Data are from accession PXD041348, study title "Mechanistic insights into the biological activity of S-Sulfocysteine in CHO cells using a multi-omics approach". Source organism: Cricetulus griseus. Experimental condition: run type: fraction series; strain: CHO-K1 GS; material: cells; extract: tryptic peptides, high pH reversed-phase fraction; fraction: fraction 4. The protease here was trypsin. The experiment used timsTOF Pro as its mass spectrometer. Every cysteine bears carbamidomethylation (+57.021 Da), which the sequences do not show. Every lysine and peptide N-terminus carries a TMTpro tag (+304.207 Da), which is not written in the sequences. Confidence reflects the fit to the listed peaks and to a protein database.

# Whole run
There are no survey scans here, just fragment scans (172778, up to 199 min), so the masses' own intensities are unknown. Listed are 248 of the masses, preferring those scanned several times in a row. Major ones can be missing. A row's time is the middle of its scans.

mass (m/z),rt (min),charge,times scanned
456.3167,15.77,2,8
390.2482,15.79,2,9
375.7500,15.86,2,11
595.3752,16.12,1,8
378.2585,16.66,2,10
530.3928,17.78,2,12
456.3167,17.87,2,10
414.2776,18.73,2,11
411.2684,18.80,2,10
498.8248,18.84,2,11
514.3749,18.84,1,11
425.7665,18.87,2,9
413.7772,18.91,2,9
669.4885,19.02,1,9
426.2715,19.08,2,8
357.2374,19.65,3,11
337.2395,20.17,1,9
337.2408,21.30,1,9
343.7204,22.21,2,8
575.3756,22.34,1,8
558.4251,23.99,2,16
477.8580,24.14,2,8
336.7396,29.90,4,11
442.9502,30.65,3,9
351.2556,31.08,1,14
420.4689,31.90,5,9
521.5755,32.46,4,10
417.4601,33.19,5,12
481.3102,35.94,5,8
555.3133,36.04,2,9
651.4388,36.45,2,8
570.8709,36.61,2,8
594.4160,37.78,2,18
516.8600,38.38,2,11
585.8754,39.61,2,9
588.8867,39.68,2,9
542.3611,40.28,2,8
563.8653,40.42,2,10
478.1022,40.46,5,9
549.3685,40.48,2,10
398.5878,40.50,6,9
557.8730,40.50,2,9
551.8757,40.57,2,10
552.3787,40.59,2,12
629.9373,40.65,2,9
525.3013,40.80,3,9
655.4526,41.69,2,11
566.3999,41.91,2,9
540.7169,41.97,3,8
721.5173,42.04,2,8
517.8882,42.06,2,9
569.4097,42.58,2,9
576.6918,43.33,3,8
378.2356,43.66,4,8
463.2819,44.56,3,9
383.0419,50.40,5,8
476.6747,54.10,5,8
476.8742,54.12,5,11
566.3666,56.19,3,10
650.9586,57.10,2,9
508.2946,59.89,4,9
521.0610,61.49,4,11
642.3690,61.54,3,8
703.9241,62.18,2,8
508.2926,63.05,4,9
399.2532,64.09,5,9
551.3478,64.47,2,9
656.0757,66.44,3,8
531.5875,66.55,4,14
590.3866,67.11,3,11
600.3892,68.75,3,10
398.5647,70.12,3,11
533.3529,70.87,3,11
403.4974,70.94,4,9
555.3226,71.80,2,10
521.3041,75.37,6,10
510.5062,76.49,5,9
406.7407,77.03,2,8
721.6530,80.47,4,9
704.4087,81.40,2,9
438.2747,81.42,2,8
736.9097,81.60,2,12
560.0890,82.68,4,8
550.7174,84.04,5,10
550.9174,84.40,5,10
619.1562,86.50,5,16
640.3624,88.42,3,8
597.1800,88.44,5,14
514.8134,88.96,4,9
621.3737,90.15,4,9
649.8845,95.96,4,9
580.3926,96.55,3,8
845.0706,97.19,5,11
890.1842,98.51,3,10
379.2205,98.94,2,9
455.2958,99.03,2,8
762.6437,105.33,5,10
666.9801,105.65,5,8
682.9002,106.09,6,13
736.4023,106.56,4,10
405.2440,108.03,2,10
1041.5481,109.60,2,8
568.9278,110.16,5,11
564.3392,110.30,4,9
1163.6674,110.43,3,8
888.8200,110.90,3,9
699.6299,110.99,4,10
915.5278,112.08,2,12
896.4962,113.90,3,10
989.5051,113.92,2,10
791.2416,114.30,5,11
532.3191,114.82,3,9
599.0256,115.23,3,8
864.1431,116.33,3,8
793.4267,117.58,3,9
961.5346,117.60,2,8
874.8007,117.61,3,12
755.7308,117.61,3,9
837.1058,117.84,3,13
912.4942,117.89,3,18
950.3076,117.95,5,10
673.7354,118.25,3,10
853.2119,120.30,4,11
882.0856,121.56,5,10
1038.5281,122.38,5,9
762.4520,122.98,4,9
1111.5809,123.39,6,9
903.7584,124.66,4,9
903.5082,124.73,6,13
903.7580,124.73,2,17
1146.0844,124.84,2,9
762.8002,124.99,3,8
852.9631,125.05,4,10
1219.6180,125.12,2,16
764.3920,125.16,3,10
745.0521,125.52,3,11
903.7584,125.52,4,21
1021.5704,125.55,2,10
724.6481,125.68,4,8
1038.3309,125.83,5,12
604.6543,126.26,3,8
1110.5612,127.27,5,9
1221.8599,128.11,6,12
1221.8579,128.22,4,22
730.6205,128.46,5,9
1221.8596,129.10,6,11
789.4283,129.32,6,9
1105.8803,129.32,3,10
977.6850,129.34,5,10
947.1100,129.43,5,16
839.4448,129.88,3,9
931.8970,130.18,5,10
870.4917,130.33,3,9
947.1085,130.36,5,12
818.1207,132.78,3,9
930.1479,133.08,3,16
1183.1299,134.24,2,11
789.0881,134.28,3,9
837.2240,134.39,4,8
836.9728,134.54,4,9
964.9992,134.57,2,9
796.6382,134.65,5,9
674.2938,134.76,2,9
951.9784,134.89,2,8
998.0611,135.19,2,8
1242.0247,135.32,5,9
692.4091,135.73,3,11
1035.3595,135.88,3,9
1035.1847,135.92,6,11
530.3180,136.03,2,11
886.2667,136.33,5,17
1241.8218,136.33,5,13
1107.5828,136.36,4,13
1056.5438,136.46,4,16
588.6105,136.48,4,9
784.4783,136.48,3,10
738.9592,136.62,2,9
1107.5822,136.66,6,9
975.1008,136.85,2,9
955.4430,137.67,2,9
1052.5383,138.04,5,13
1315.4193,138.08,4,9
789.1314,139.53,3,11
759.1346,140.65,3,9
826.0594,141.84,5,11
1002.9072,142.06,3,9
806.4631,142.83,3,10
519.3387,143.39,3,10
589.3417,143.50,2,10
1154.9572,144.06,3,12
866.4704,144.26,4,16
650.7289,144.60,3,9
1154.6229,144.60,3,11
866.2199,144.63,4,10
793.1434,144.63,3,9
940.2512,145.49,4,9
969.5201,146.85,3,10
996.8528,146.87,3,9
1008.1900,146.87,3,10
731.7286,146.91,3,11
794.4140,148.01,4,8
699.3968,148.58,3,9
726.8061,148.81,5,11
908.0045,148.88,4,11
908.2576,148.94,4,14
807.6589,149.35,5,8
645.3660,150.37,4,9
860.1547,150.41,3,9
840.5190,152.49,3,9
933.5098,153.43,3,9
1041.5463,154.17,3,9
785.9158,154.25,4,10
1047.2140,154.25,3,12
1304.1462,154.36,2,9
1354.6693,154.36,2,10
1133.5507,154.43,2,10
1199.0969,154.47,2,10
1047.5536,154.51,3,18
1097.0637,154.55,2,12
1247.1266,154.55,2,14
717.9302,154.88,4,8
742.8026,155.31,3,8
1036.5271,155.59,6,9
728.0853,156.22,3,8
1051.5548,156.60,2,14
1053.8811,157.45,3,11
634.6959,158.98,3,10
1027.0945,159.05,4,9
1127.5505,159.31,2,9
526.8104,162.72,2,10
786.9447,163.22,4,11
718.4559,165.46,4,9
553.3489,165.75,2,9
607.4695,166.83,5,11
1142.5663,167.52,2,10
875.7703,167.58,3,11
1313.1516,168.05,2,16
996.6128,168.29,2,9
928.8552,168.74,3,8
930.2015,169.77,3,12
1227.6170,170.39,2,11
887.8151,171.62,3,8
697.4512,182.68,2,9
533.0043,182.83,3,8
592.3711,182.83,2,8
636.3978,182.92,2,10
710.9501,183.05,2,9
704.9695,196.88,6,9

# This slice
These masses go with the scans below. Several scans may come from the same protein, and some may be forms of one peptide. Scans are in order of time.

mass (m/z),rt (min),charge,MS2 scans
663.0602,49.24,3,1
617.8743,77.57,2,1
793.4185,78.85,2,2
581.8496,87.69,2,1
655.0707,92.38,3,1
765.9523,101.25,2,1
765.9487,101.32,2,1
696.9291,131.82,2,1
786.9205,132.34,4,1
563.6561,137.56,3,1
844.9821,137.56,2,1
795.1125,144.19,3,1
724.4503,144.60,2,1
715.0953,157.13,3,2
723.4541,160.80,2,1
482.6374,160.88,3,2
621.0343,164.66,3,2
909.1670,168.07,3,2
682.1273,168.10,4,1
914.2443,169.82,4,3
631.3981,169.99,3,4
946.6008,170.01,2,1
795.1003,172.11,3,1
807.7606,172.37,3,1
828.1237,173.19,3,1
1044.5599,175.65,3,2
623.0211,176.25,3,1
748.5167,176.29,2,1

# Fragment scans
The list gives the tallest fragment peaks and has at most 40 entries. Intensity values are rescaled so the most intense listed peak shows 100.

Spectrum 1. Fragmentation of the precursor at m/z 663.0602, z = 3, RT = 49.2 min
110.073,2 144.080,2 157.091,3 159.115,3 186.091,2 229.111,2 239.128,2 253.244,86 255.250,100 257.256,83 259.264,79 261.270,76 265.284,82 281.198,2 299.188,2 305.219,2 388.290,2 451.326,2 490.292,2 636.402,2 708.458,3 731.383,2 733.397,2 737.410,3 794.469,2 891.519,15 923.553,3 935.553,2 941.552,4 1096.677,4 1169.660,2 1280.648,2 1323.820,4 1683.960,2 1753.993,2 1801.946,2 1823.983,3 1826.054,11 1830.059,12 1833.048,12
Peptide call: ANSSKPSAGQK - fairly confident, 90%
Labelled peaks:
451.33: y1
490.29: b2
636.40: y3
794.47: y5
891.52: y6
1096.68: b5
1323.82: y7

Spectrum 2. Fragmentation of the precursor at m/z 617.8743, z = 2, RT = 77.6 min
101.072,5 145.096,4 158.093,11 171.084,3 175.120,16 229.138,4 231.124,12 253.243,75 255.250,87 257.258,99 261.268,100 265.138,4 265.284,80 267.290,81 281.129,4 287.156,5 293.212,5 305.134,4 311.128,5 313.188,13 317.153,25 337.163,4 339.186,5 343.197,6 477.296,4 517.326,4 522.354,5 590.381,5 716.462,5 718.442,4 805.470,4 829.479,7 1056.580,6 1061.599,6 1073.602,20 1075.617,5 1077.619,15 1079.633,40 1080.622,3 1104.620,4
Peptide call: TALQSALAR - fairly confident, 90%
Labelled peaks:
101.07: Imm-Q
158.09: y1-NH3
175.12: y1
477.30: b2
590.38: b3
718.44: b4
805.47: b5
829.48: y8

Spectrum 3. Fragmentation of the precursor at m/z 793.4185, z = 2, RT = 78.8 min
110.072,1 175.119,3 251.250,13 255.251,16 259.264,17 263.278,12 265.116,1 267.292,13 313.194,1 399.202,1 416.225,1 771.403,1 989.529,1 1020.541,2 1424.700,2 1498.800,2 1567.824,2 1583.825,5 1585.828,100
Peptide call: TCGAVTLYPSGR - fairly confident, 90%
Labelled peaks:
175.12: y1
399.20: y4-NH3
416.23: y4
989.53: b7-H2O
1020.54: y10
1585.83: parent

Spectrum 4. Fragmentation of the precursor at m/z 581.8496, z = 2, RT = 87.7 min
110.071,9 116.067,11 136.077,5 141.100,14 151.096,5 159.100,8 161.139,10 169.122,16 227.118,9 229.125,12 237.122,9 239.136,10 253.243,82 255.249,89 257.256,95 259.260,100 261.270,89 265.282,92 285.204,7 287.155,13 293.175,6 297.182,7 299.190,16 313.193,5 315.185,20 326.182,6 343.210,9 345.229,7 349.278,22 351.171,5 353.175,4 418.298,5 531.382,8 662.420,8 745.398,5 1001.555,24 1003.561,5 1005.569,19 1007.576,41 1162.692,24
Peptide call: LLMASPAR - fairly confident, 90%
Labelled peaks:
229.13: y2-NH3
326.18: y3-NH3
343.21: y3
418.30: b1
531.38: b2
662.42: b3
745.40: y7
1162.69: parent

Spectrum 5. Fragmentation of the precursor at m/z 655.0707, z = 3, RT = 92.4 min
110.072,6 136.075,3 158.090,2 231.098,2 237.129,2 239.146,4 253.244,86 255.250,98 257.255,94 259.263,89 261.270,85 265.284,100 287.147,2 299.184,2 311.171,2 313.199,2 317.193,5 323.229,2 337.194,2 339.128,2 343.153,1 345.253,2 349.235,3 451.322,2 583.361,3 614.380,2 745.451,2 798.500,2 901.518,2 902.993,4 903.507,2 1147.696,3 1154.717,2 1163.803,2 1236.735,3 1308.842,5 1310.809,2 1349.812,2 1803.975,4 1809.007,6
Peptide call: KNWQAIYK - tentative, 55%; alternatively KAVEELAYK - doubtful, 5%; alternatively other - tentative, 40%
The fragments do not clearly separate these candidates.
Labelled peaks for the leading candidate:
136.08: Imm-Y
299.18: y2-NH3^2
451.32: y1
583.36: b4^2
614.38: y2
798.50: y4
1147.70: b4-H2O
1236.74: b5
1349.81: b6

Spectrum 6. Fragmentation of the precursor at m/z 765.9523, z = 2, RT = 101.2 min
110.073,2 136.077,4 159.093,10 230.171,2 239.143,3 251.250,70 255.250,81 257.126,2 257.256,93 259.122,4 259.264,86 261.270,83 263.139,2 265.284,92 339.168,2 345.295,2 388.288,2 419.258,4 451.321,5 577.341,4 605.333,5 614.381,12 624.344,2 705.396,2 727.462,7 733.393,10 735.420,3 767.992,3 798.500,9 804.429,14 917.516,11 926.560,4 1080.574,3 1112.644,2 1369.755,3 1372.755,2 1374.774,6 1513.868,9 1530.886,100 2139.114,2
Peptide call: NWQAIYK - fairly confident, 90%
Labelled peaks:
136.08: Imm-Y
159.09: Imm-W
419.26: b1
451.32: y1
577.34: a2
605.33: b2
614.38: y2
705.40: a3
727.46: y3
733.39: b3
798.50: y4
804.43: b4
917.52: b5
926.56: y5
1080.57: b6
1112.64: y6
1530.89: parent

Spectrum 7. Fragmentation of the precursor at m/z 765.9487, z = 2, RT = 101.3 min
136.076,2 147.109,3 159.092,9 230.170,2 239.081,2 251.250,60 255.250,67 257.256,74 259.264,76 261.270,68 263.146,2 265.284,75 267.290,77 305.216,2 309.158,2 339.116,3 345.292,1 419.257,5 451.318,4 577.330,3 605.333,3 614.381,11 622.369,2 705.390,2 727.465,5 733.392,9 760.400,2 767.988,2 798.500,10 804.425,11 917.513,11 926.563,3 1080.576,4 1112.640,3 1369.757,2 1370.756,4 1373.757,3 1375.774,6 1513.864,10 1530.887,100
The same precursor as scan 6 and at about the same time. Recurring here: scan 6's b5, b6, y1, y2, y3, y4, y5 and y6.
Peptide call: NWQAIYK - fairly confident, 90%
Labelled peaks:
136.08: Imm-Y
159.09: Imm-W
305.22: whole tag
419.26: b1
451.32: y1
605.33: b2
614.38: y2
727.47: y3
733.39: b3
798.50: y4
804.43: b4
917.51: b5
926.56: y5
1080.58: b6
1112.64: y6
1530.89: parent

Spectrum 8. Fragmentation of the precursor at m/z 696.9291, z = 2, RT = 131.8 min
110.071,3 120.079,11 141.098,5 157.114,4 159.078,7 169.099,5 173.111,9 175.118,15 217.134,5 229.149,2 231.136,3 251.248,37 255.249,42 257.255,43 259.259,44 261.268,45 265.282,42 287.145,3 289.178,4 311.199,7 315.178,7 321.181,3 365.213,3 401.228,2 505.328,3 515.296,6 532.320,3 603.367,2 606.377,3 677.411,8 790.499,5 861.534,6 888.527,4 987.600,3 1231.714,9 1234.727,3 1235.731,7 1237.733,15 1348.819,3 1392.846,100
Peptide call: TVTALAPFLR - fairly confident, 90%
Labelled peaks:
120.08: Imm-F
175.12: y1
505.33: b2
515.30: y4-NH3
532.32: y4
603.37: y5
606.38: b3
677.41: b4
790.50: b5
861.53: b6
888.53: y8
987.60: y9
1392.85: parent

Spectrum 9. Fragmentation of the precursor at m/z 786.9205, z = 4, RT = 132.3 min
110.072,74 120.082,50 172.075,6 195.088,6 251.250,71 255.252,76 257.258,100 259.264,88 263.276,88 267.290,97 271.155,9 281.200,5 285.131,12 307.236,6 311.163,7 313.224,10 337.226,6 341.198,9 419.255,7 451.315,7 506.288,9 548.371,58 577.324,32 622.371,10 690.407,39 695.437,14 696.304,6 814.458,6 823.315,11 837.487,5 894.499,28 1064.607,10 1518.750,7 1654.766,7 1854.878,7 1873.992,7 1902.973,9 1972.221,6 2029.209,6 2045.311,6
Peptide call: SNAIFGLGLLAEHGGCPAQDHFPK - fairly confident, 90%
Labelled peaks:
110.07: Imm-H
120.08: Imm-F
451.32: y1
506.29: b2
548.37: y2
577.32: b3
690.41: b4
695.44: y3
696.30: internal-PAQDHF
814.46: b13^2
837.49: b5
894.50: b6
1064.61: b8
1854.88: y14

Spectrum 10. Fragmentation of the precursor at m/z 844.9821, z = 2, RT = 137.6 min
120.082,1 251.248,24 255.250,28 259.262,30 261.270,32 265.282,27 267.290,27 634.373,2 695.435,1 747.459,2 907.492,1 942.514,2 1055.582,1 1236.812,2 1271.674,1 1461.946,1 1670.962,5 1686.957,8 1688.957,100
Peptide call: LSELCSMLK - fairly confident, 90%
Labelled peaks:
634.37: b3
695.44: y3
747.46: b4
907.49: b5
942.51: y5
1055.58: y6
1271.67: y8
1688.96: parent

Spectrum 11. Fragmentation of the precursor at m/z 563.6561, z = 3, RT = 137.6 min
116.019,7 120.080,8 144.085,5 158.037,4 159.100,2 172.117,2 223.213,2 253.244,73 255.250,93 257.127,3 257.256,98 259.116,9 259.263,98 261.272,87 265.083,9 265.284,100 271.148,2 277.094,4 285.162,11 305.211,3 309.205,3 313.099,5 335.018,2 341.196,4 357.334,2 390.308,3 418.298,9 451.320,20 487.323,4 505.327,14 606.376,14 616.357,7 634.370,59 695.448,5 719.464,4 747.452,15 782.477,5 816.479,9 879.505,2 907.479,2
The same neutral mass as scan 10, at another charge and at about the same time. Shared peaks include scan 10's b3, b4, b5 and y3.
Peptide call: LSELCSMLK - confident, 99%
Labelled peaks:
305.21: whole tag
390.31: a1
418.30: b1
451.32: y1
487.32: b2-H2O
505.33: b2
606.38: a3
616.36: b3-H2O
634.37: b3
695.45: y3
719.46: a4
747.45: b4
782.48: y4
907.48: b5

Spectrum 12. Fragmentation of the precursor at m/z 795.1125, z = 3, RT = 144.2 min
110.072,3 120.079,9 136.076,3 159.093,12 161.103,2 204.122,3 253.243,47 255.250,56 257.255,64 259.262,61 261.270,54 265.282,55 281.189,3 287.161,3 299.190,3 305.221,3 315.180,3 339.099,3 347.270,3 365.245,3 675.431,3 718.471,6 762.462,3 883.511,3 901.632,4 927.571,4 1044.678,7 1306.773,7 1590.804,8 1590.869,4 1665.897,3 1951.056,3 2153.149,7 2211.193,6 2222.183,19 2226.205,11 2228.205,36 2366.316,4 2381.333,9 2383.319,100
Peptide call: QWTLEDFDIGRPLGK - fairly confident, 90%
Labelled peaks:
120.08: Imm-F
159.09: Imm-W
718.47: y4
1044.68: y7
1306.77: y9
1951.06: y14
2383.32: parent

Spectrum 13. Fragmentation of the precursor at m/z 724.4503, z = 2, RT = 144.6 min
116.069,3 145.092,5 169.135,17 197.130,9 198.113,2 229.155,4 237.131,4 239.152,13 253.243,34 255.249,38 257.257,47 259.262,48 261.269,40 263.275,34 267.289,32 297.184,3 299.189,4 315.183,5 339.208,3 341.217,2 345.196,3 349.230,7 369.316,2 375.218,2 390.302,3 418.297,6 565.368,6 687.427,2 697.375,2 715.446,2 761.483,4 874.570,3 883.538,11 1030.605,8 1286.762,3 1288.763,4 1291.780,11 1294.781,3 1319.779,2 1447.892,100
Peptide call: LFPVLLNTAR - fairly confident, 90%
Labelled peaks:
390.30: a1
418.30: b1
565.37: b2
687.43: y6
715.45: parent-H2O^2
761.48: b4
874.57: b5
883.54: y8
1030.61: y9
1447.89: parent

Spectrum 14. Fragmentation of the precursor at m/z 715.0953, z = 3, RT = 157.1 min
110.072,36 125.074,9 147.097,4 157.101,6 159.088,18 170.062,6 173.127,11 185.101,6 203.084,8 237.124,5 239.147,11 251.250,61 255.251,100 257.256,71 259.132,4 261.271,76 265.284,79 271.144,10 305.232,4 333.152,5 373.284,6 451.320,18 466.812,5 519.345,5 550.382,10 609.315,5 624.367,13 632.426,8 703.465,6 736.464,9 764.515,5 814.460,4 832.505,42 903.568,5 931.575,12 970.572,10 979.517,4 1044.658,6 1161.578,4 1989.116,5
Peptide call: LTLAEVLEHPWVK - confident, 99%
Labelled peaks:
110.07: Imm-H
451.32: y1
519.35: b2
550.38: y2
632.43: b3
703.47: b4
736.46: y3
832.51: b5
931.58: b6
970.57: y5
1044.66: b7

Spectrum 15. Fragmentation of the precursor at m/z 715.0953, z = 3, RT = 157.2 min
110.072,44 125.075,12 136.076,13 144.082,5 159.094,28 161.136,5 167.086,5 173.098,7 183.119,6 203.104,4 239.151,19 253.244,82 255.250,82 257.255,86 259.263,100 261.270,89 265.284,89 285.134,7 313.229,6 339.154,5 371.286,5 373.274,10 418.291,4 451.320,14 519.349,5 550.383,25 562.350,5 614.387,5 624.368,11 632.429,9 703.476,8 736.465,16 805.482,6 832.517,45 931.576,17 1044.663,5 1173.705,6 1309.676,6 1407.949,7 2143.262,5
Same precursor as scan 14 and at about the same time. Recurring here: that scan's b3, b4, b5, b6, b7, y1, y2 and y3.
Peptide call: LTLAEVLEHPWVK - confident, 99%
Labelled peaks:
110.07: Imm-H
159.09: Imm-W
418.29: b1
451.32: y1
519.35: b2
550.38: y2
632.43: b3
703.48: b4
736.47: y3
832.52: b5
931.58: b6
1044.66: b7
1173.71: b8

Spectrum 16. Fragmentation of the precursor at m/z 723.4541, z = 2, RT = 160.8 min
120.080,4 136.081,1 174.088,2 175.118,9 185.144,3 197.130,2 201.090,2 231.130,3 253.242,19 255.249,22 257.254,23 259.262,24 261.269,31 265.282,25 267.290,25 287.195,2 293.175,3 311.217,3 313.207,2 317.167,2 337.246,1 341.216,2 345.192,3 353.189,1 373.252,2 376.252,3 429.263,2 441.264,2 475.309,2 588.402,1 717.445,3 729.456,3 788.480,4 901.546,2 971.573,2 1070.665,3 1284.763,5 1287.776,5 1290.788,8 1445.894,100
Peptide call: AVLEALTGVLR - fairly confident, 90%
Labelled peaks:
175.12: y1
376.25: b1
588.40: b3
717.45: b4
729.46: y7
788.48: b5
971.57: y9
1070.67: y10
1445.89: parent

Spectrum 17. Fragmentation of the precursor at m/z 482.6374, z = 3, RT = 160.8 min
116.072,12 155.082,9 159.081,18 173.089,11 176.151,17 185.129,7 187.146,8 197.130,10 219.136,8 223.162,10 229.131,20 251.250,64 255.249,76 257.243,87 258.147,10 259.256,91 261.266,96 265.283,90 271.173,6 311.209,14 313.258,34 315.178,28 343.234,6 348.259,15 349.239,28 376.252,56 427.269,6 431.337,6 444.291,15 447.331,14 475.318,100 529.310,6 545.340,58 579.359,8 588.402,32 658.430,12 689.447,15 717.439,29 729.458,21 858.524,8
The same neutral mass as scan 16, in a different charge state and at about the same time. The peaks in common include scan 16's b1, b3, b4 and y7.
Peptide call: AVLEALTGVLR - confident, 99%
Labelled peaks:
271.17: y2-NH3
348.26: a1
376.25: b1
427.27: y4-NH3
444.29: y4
475.32: b2
545.34: y5
588.40: b3
658.43: y6
689.45: a4
717.44: b4
729.46: y7

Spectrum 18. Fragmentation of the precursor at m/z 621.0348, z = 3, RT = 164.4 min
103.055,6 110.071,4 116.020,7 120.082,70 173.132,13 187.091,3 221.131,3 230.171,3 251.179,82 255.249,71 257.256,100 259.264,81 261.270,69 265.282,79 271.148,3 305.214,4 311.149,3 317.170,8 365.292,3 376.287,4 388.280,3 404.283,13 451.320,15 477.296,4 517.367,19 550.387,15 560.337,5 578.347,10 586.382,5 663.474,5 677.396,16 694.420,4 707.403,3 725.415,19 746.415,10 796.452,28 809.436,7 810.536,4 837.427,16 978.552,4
Peptide call: VLCCLTFLVK - confident, 99%
Labelled peaks:
120.08: Imm-F
305.21: whole tag
376.29: a1
404.28: b1
451.32: y1
517.37: b2
550.39: y2
663.47: y3
677.40: b3
809.44: a4
810.54: y4
837.43: b4

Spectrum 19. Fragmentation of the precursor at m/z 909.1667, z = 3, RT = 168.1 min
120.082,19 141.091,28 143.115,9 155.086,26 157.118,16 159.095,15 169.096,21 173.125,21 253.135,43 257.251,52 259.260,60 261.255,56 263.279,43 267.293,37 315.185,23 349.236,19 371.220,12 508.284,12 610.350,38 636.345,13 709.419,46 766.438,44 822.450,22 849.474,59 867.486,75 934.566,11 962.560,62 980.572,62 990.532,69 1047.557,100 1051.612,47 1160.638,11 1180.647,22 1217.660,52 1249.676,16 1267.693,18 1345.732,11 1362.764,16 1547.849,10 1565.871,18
Peptide call: SFAVGTLAESIQGLGPASVQFVSR - confident, 99%
Labelled peaks:
120.08: Imm-F
169.10: internal-PA
508.28: y4
610.35: b3
636.35: y5
709.42: b4
766.44: b5
822.45: y7
849.47: b6-H2O
867.49: b6
962.56: b7-H2O
980.57: b7
990.53: y9
1047.56: y10
1051.61: b8
1160.64: y11
1180.65: b9
1217.66: y12
1249.68: b10-H2O
1267.69: b10
1345.73: y13
1362.76: b11-H2O
1547.85: b13-H2O
1565.87: b13

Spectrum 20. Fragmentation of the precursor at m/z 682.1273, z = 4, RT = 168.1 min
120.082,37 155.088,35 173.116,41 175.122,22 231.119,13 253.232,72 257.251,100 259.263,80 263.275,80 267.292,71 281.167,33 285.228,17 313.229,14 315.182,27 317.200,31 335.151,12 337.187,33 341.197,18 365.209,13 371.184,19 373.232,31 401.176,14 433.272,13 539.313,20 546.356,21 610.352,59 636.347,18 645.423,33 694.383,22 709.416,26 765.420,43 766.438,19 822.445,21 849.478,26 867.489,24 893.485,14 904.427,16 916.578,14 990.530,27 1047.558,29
The same neutral mass as scan 19, at another charge and at about the same time. Recurring here: that scan's b3, b4, b5, b6, y5, y7, y9 and y10.
Peptide call: SFAVGTLAESIQGLGPASVQFVSR - fairly confident, 90%
Labelled peaks:
120.08: Imm-F
175.12: y1
539.31: b2
610.35: b3
636.35: y5
709.42: b4
766.44: b5
822.45: y7
849.48: b6-H2O
867.49: b6
893.49: y8
990.53: y9
1047.56: y10

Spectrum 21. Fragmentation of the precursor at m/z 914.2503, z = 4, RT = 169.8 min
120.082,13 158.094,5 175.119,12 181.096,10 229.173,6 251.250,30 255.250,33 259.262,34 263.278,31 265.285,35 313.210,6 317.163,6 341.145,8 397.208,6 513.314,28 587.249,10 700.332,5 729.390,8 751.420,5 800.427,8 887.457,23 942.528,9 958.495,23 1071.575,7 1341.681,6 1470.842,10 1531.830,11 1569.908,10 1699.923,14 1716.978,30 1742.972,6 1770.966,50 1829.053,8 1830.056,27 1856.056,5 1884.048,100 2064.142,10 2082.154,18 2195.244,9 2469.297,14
Peptide call: ATEQLQTALRDPAALPTLCDLLASATDPQIR - fairly confident, 90%
Labelled peaks:
158.09: y1-NH3
175.12: y1
341.15: internal-DPQ
513.31: y4
587.25: internal-PTLCD
700.33: internal-PTLCDL
729.39: y6
800.43: y7
887.46: y8
942.53: b15^2
958.50: y9
1071.58: y10
1531.83: b11
1699.92: b13
1742.97: a14
1770.97: b14
1856.06: a15
1884.05: b15
2064.14: b17-H2O
2082.15: b17
2195.24: b18

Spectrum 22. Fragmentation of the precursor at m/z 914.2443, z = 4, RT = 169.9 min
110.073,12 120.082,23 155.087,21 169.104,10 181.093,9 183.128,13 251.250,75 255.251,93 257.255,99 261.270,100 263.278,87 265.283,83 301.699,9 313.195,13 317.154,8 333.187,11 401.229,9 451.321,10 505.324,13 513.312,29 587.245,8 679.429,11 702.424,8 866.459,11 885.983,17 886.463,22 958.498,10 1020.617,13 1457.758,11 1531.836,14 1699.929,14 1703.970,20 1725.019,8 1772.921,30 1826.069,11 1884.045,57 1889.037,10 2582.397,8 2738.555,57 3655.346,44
Same precursor as scan 21 and at about the same time. Recurring here: scan 21's b11, b13, b15, y4 and y9.
Peptide call: ATEQLQTALRDPAALPTLCDLLASATDPQIR - tentative, 60%; alternatively other - tentative, 40%
Labelled peaks:
513.31: y4
885.98: b14^2
958.50: y9
1531.84: b11
1699.93: b13
1884.05: b15

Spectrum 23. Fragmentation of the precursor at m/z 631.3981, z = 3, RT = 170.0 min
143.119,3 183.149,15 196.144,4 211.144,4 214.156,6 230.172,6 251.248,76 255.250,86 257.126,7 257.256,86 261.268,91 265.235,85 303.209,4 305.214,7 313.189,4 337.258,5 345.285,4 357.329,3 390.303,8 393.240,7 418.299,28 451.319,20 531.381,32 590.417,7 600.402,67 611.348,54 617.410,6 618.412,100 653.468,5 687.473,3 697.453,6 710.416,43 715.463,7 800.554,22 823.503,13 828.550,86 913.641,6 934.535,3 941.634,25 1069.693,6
Peptide call: LLSPLLQIVCK - confident, 99%
Labelled peaks:
183.15: internal-PL-CO
211.14: internal-PL
305.21: whole tag
390.30: a1
418.30: b1
451.32: y1
531.38: b2
590.42: a3
600.40: b3-H2O
611.35: y2
618.41: b3
687.47: a4
697.45: b4-H2O
710.42: y3
715.46: b4
800.55: a5
823.50: y4
828.55: b5
913.64: a6
934.54: y5-NH3
941.63: b6
1069.69: b7

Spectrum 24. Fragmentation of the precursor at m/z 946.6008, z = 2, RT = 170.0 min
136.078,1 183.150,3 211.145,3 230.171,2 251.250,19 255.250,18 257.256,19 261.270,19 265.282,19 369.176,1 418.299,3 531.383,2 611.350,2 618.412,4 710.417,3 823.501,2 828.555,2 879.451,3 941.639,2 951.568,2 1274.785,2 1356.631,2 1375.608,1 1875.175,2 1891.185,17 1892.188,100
The same neutral mass as scan 23, at another charge and at about the same time. The peaks in common include that scan's b1, b2, b3, b5, b6, y2, y3 and y4.
Peptide call: LLSPLLQIVCK - fairly confident, 90%
Labelled peaks:
418.30: b1
531.38: b2
611.35: y2
618.41: b3
710.42: y3
823.50: y4
828.56: b5
941.64: b6
951.57: y5
1274.79: y8
1892.19: parent

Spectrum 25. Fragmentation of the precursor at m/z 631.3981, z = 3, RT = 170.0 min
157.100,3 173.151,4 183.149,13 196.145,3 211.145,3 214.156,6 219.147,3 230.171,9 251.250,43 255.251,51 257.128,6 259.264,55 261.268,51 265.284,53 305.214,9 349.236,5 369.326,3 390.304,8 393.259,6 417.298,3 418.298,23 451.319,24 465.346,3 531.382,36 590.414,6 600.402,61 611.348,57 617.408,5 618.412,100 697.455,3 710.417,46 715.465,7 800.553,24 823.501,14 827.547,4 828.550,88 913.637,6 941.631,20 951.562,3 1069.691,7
The same precursor as scan 23 and at about the same time. Shared peaks include that scan's b4, b5, b6, b7, y1, y2, y3 and y4.
Peptide call: LLSPLLQIVCK - confident, 99%
Labelled peaks:
183.15: internal-PL-CO
211.15: internal-PL
305.21: whole tag
390.30: a1
418.30: b1
451.32: y1
531.38: b2
590.41: a3
600.40: b3-H2O
611.35: y2
618.41: b3
697.46: b4-H2O
710.42: y3
715.47: b4
800.55: a5
823.50: y4
828.55: b5
913.64: a6
941.63: b6
951.56: y5
1069.69: b7

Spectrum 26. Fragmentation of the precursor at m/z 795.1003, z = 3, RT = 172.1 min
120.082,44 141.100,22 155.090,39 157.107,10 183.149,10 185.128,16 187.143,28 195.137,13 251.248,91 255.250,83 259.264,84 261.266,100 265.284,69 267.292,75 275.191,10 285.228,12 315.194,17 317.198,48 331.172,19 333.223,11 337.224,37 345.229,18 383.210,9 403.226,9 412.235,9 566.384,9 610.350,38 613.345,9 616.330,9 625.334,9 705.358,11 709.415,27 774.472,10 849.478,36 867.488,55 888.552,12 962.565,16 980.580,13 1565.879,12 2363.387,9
Relative to scan 19, the neutral mass is about 342.20 Da lighter. Shared peaks include that scan's b3, b4, b6, b7 and b13. Moved by the same mass: that scan's y10 to 705.36 (y7 here).
Peptide call: SFAVGTLAESIQGLGPASVQF - fairly confident, 90%
Labelled peaks:
120.08: Imm-F
610.35: b3
705.36: y7
709.42: b4
849.48: b6-H2O
867.49: b6
962.57: b7-H2O
980.58: b7
1565.88: b13

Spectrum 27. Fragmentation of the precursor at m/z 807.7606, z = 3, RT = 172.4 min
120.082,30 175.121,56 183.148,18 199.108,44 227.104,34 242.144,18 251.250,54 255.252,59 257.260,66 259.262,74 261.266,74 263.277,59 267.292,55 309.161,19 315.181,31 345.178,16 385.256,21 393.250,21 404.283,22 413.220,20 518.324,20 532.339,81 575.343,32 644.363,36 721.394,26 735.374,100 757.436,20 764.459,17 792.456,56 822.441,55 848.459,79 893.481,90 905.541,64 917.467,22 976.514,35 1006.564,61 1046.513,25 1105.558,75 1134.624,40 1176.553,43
Peptide call: VQPYIPELMECMLQPLR - confident, 99%
Labelled peaks:
175.12: y1
385.26: y3
404.28: b1
532.34: b2
757.44: y6
764.46: a4
792.46: b4
905.54: b5
917.47: y7
1046.51: y8

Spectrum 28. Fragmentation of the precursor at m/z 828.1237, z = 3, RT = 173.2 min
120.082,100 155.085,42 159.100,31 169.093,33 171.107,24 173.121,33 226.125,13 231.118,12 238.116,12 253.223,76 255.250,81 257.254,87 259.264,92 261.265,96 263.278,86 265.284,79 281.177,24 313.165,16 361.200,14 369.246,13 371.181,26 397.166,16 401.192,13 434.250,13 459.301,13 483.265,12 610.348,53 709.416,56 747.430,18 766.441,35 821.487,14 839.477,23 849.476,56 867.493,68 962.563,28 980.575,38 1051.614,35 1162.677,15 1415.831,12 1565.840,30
Against scan 26, the neutral mass is about 99.07 Da heavier. Shared peaks include scan 26's b3, b4, b6 and b7.
Peptide call: SFAVGTLAESIQGLGPASVQFV - fairly confident, 90%
Labelled peaks:
120.08: Imm-F
610.35: b3
709.42: b4
766.44: b5
849.48: b6-H2O
867.49: b6
962.56: b7-H2O
980.58: b7
1051.61: b8
1565.84: b13

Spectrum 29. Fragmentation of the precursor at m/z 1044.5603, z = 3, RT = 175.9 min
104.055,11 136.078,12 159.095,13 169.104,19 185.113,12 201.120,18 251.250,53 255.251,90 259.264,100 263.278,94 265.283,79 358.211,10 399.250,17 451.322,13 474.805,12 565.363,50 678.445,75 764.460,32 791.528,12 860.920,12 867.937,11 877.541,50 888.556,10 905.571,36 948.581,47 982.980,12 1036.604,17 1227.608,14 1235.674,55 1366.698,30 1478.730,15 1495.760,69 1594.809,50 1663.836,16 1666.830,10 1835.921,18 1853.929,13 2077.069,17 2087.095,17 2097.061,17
Peptide call: LFAQLAGDDMEVSATELMNILNK - confident, 99%
Labelled peaks:
104.06: Imm-M
451.32: y1
565.36: b2
678.45: y3
764.46: b4
791.53: y4
877.54: b5
888.56: y5-NH3
905.57: y5
948.58: b6
1036.60: y6
1235.67: b9
1366.70: b10
1478.73: b11-NH3
1495.76: b11
1594.81: b12
1663.84: b13-H2O
1835.92: b15-H2O
1853.93: b15

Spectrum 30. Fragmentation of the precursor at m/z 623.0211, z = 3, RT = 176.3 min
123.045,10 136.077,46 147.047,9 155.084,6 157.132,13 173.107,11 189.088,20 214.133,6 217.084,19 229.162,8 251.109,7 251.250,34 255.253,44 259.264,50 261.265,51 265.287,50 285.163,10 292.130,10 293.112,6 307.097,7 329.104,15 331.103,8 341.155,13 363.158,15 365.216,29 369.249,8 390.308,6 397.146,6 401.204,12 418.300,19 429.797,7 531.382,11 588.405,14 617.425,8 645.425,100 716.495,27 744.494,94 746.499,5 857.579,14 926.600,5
Peptide call: ILGGVISAISEAAAQY - fairly confident, 90%
Labelled peaks:
136.08: Imm-Y
292.13: y2-H2O
293.11: y2-NH3
390.31: a1
401.20: internal-AISE
418.30: b1
531.38: b2
588.41: b3
645.43: b4
716.50: a5
744.49: b5
857.58: b6
926.60: b7-H2O

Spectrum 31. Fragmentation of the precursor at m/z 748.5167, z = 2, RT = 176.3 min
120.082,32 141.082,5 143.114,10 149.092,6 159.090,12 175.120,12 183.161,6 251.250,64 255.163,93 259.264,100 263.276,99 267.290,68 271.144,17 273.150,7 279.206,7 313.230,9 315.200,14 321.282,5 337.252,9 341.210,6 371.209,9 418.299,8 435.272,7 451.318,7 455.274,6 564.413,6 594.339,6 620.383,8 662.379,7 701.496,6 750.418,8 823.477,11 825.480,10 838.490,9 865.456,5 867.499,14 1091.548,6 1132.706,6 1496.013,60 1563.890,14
Peptide call: LLGLLLPLLAR - fairly confident, 90%
Labelled peaks:
175.12: y1
418.30: b1
701.50: b4

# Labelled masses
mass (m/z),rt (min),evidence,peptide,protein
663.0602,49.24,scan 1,ANSSKPSAGQK,Aurka
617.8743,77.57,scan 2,TALQSALAR,Ipo4
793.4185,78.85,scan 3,TCGAVTLYPSGR,Ipo4
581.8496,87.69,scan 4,LLMASPAR,Ipo4
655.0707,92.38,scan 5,KNWQAIYK (uncertain),"Calpain, small subunit 1 (A0A8C2MLT8), if the peptide is right"
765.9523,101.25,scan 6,NWQAIYK,"Calpain, small subunit 1 (A0A8C2MLT8)"
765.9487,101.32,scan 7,NWQAIYK,"Calpain, small subunit 1 (A0A8C2MLT8)"
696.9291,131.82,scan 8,TVTALAPFLR,Ipo4
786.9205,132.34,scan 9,SNAIFGLGLLAEHGGCPAQDHFPK,Ipo4
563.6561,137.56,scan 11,LSELCSMLK,Ipo4
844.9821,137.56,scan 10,LSELCSMLK,Ipo4
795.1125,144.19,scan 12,QWTLEDFDIGRPLGK,Aurka
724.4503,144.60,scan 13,LFPVLLNTAR,Ipo4
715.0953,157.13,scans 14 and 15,LTLAEVLEHPWVK,Aurka
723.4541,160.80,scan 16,AVLEALTGVLR,Ipo4
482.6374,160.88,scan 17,AVLEALTGVLR,Ipo4
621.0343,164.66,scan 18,VLCCLTFLVK,Ipo4
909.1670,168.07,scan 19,SFAVGTLAESIQGLGPASVQFVSR,Ipo4
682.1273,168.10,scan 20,SFAVGTLAESIQGLGPASVQFVSR,Ipo4
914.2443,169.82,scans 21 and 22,ATEQLQTALRDPAALPTLCDLLASATDPQIR,Ipo4
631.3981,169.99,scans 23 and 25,LLSPLLQIVCK,Ipo4
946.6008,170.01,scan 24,LLSPLLQIVCK,Ipo4
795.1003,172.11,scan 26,SFAVGTLAESIQGLGPASVQF,Ipo4
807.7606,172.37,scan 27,VQPYIPELMECMLQPLR,Ipo4
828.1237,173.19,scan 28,SFAVGTLAESIQGLGPASVQFV,Ipo4
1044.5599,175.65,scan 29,LFAQLAGDDMEVSATELMNILNK,"Calpain, small subunit 1 (A0A8C2MLT8)"
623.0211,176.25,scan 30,ILGGVISAISEAAAQY,"Calpain, small subunit 1 (A0A8C2MLT8)"
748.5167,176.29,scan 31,LLGLLLPLLAR,Ipo4

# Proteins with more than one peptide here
- Scans 1, 12, 14 and 15: 3 peptides of non-specific serine/threonine protein kinase (Aurka, A0A8C2MAH7). These scans cover residues 137-151 and 382-405 of its 414 residues.
- Scans 2, 3, 4, 8, 9, 10, 11, 13, 16, 17, 18, 19, 20, 21, 23, 24, 25, 26, 27, 28 and 31: 16 peptides of Importin-4 isoform X1 (Ipo4, A0A9J7HGI5). These scans cover residues 24-54, 183-192, 267-276, 391-401, 473-489, 742-750, 770-801, 876-909, 917-951 and 968-975 of its 1114 residues. Scan 22 may belong here too.
- Scans 6, 7, 29 and 30: 3 peptides of Calpain, small subunit 1 (A0A8C2MLT8). These scans cover residues 66-81, 109-131 and 178-184 of its 273 residues. Scan 5 may belong here too.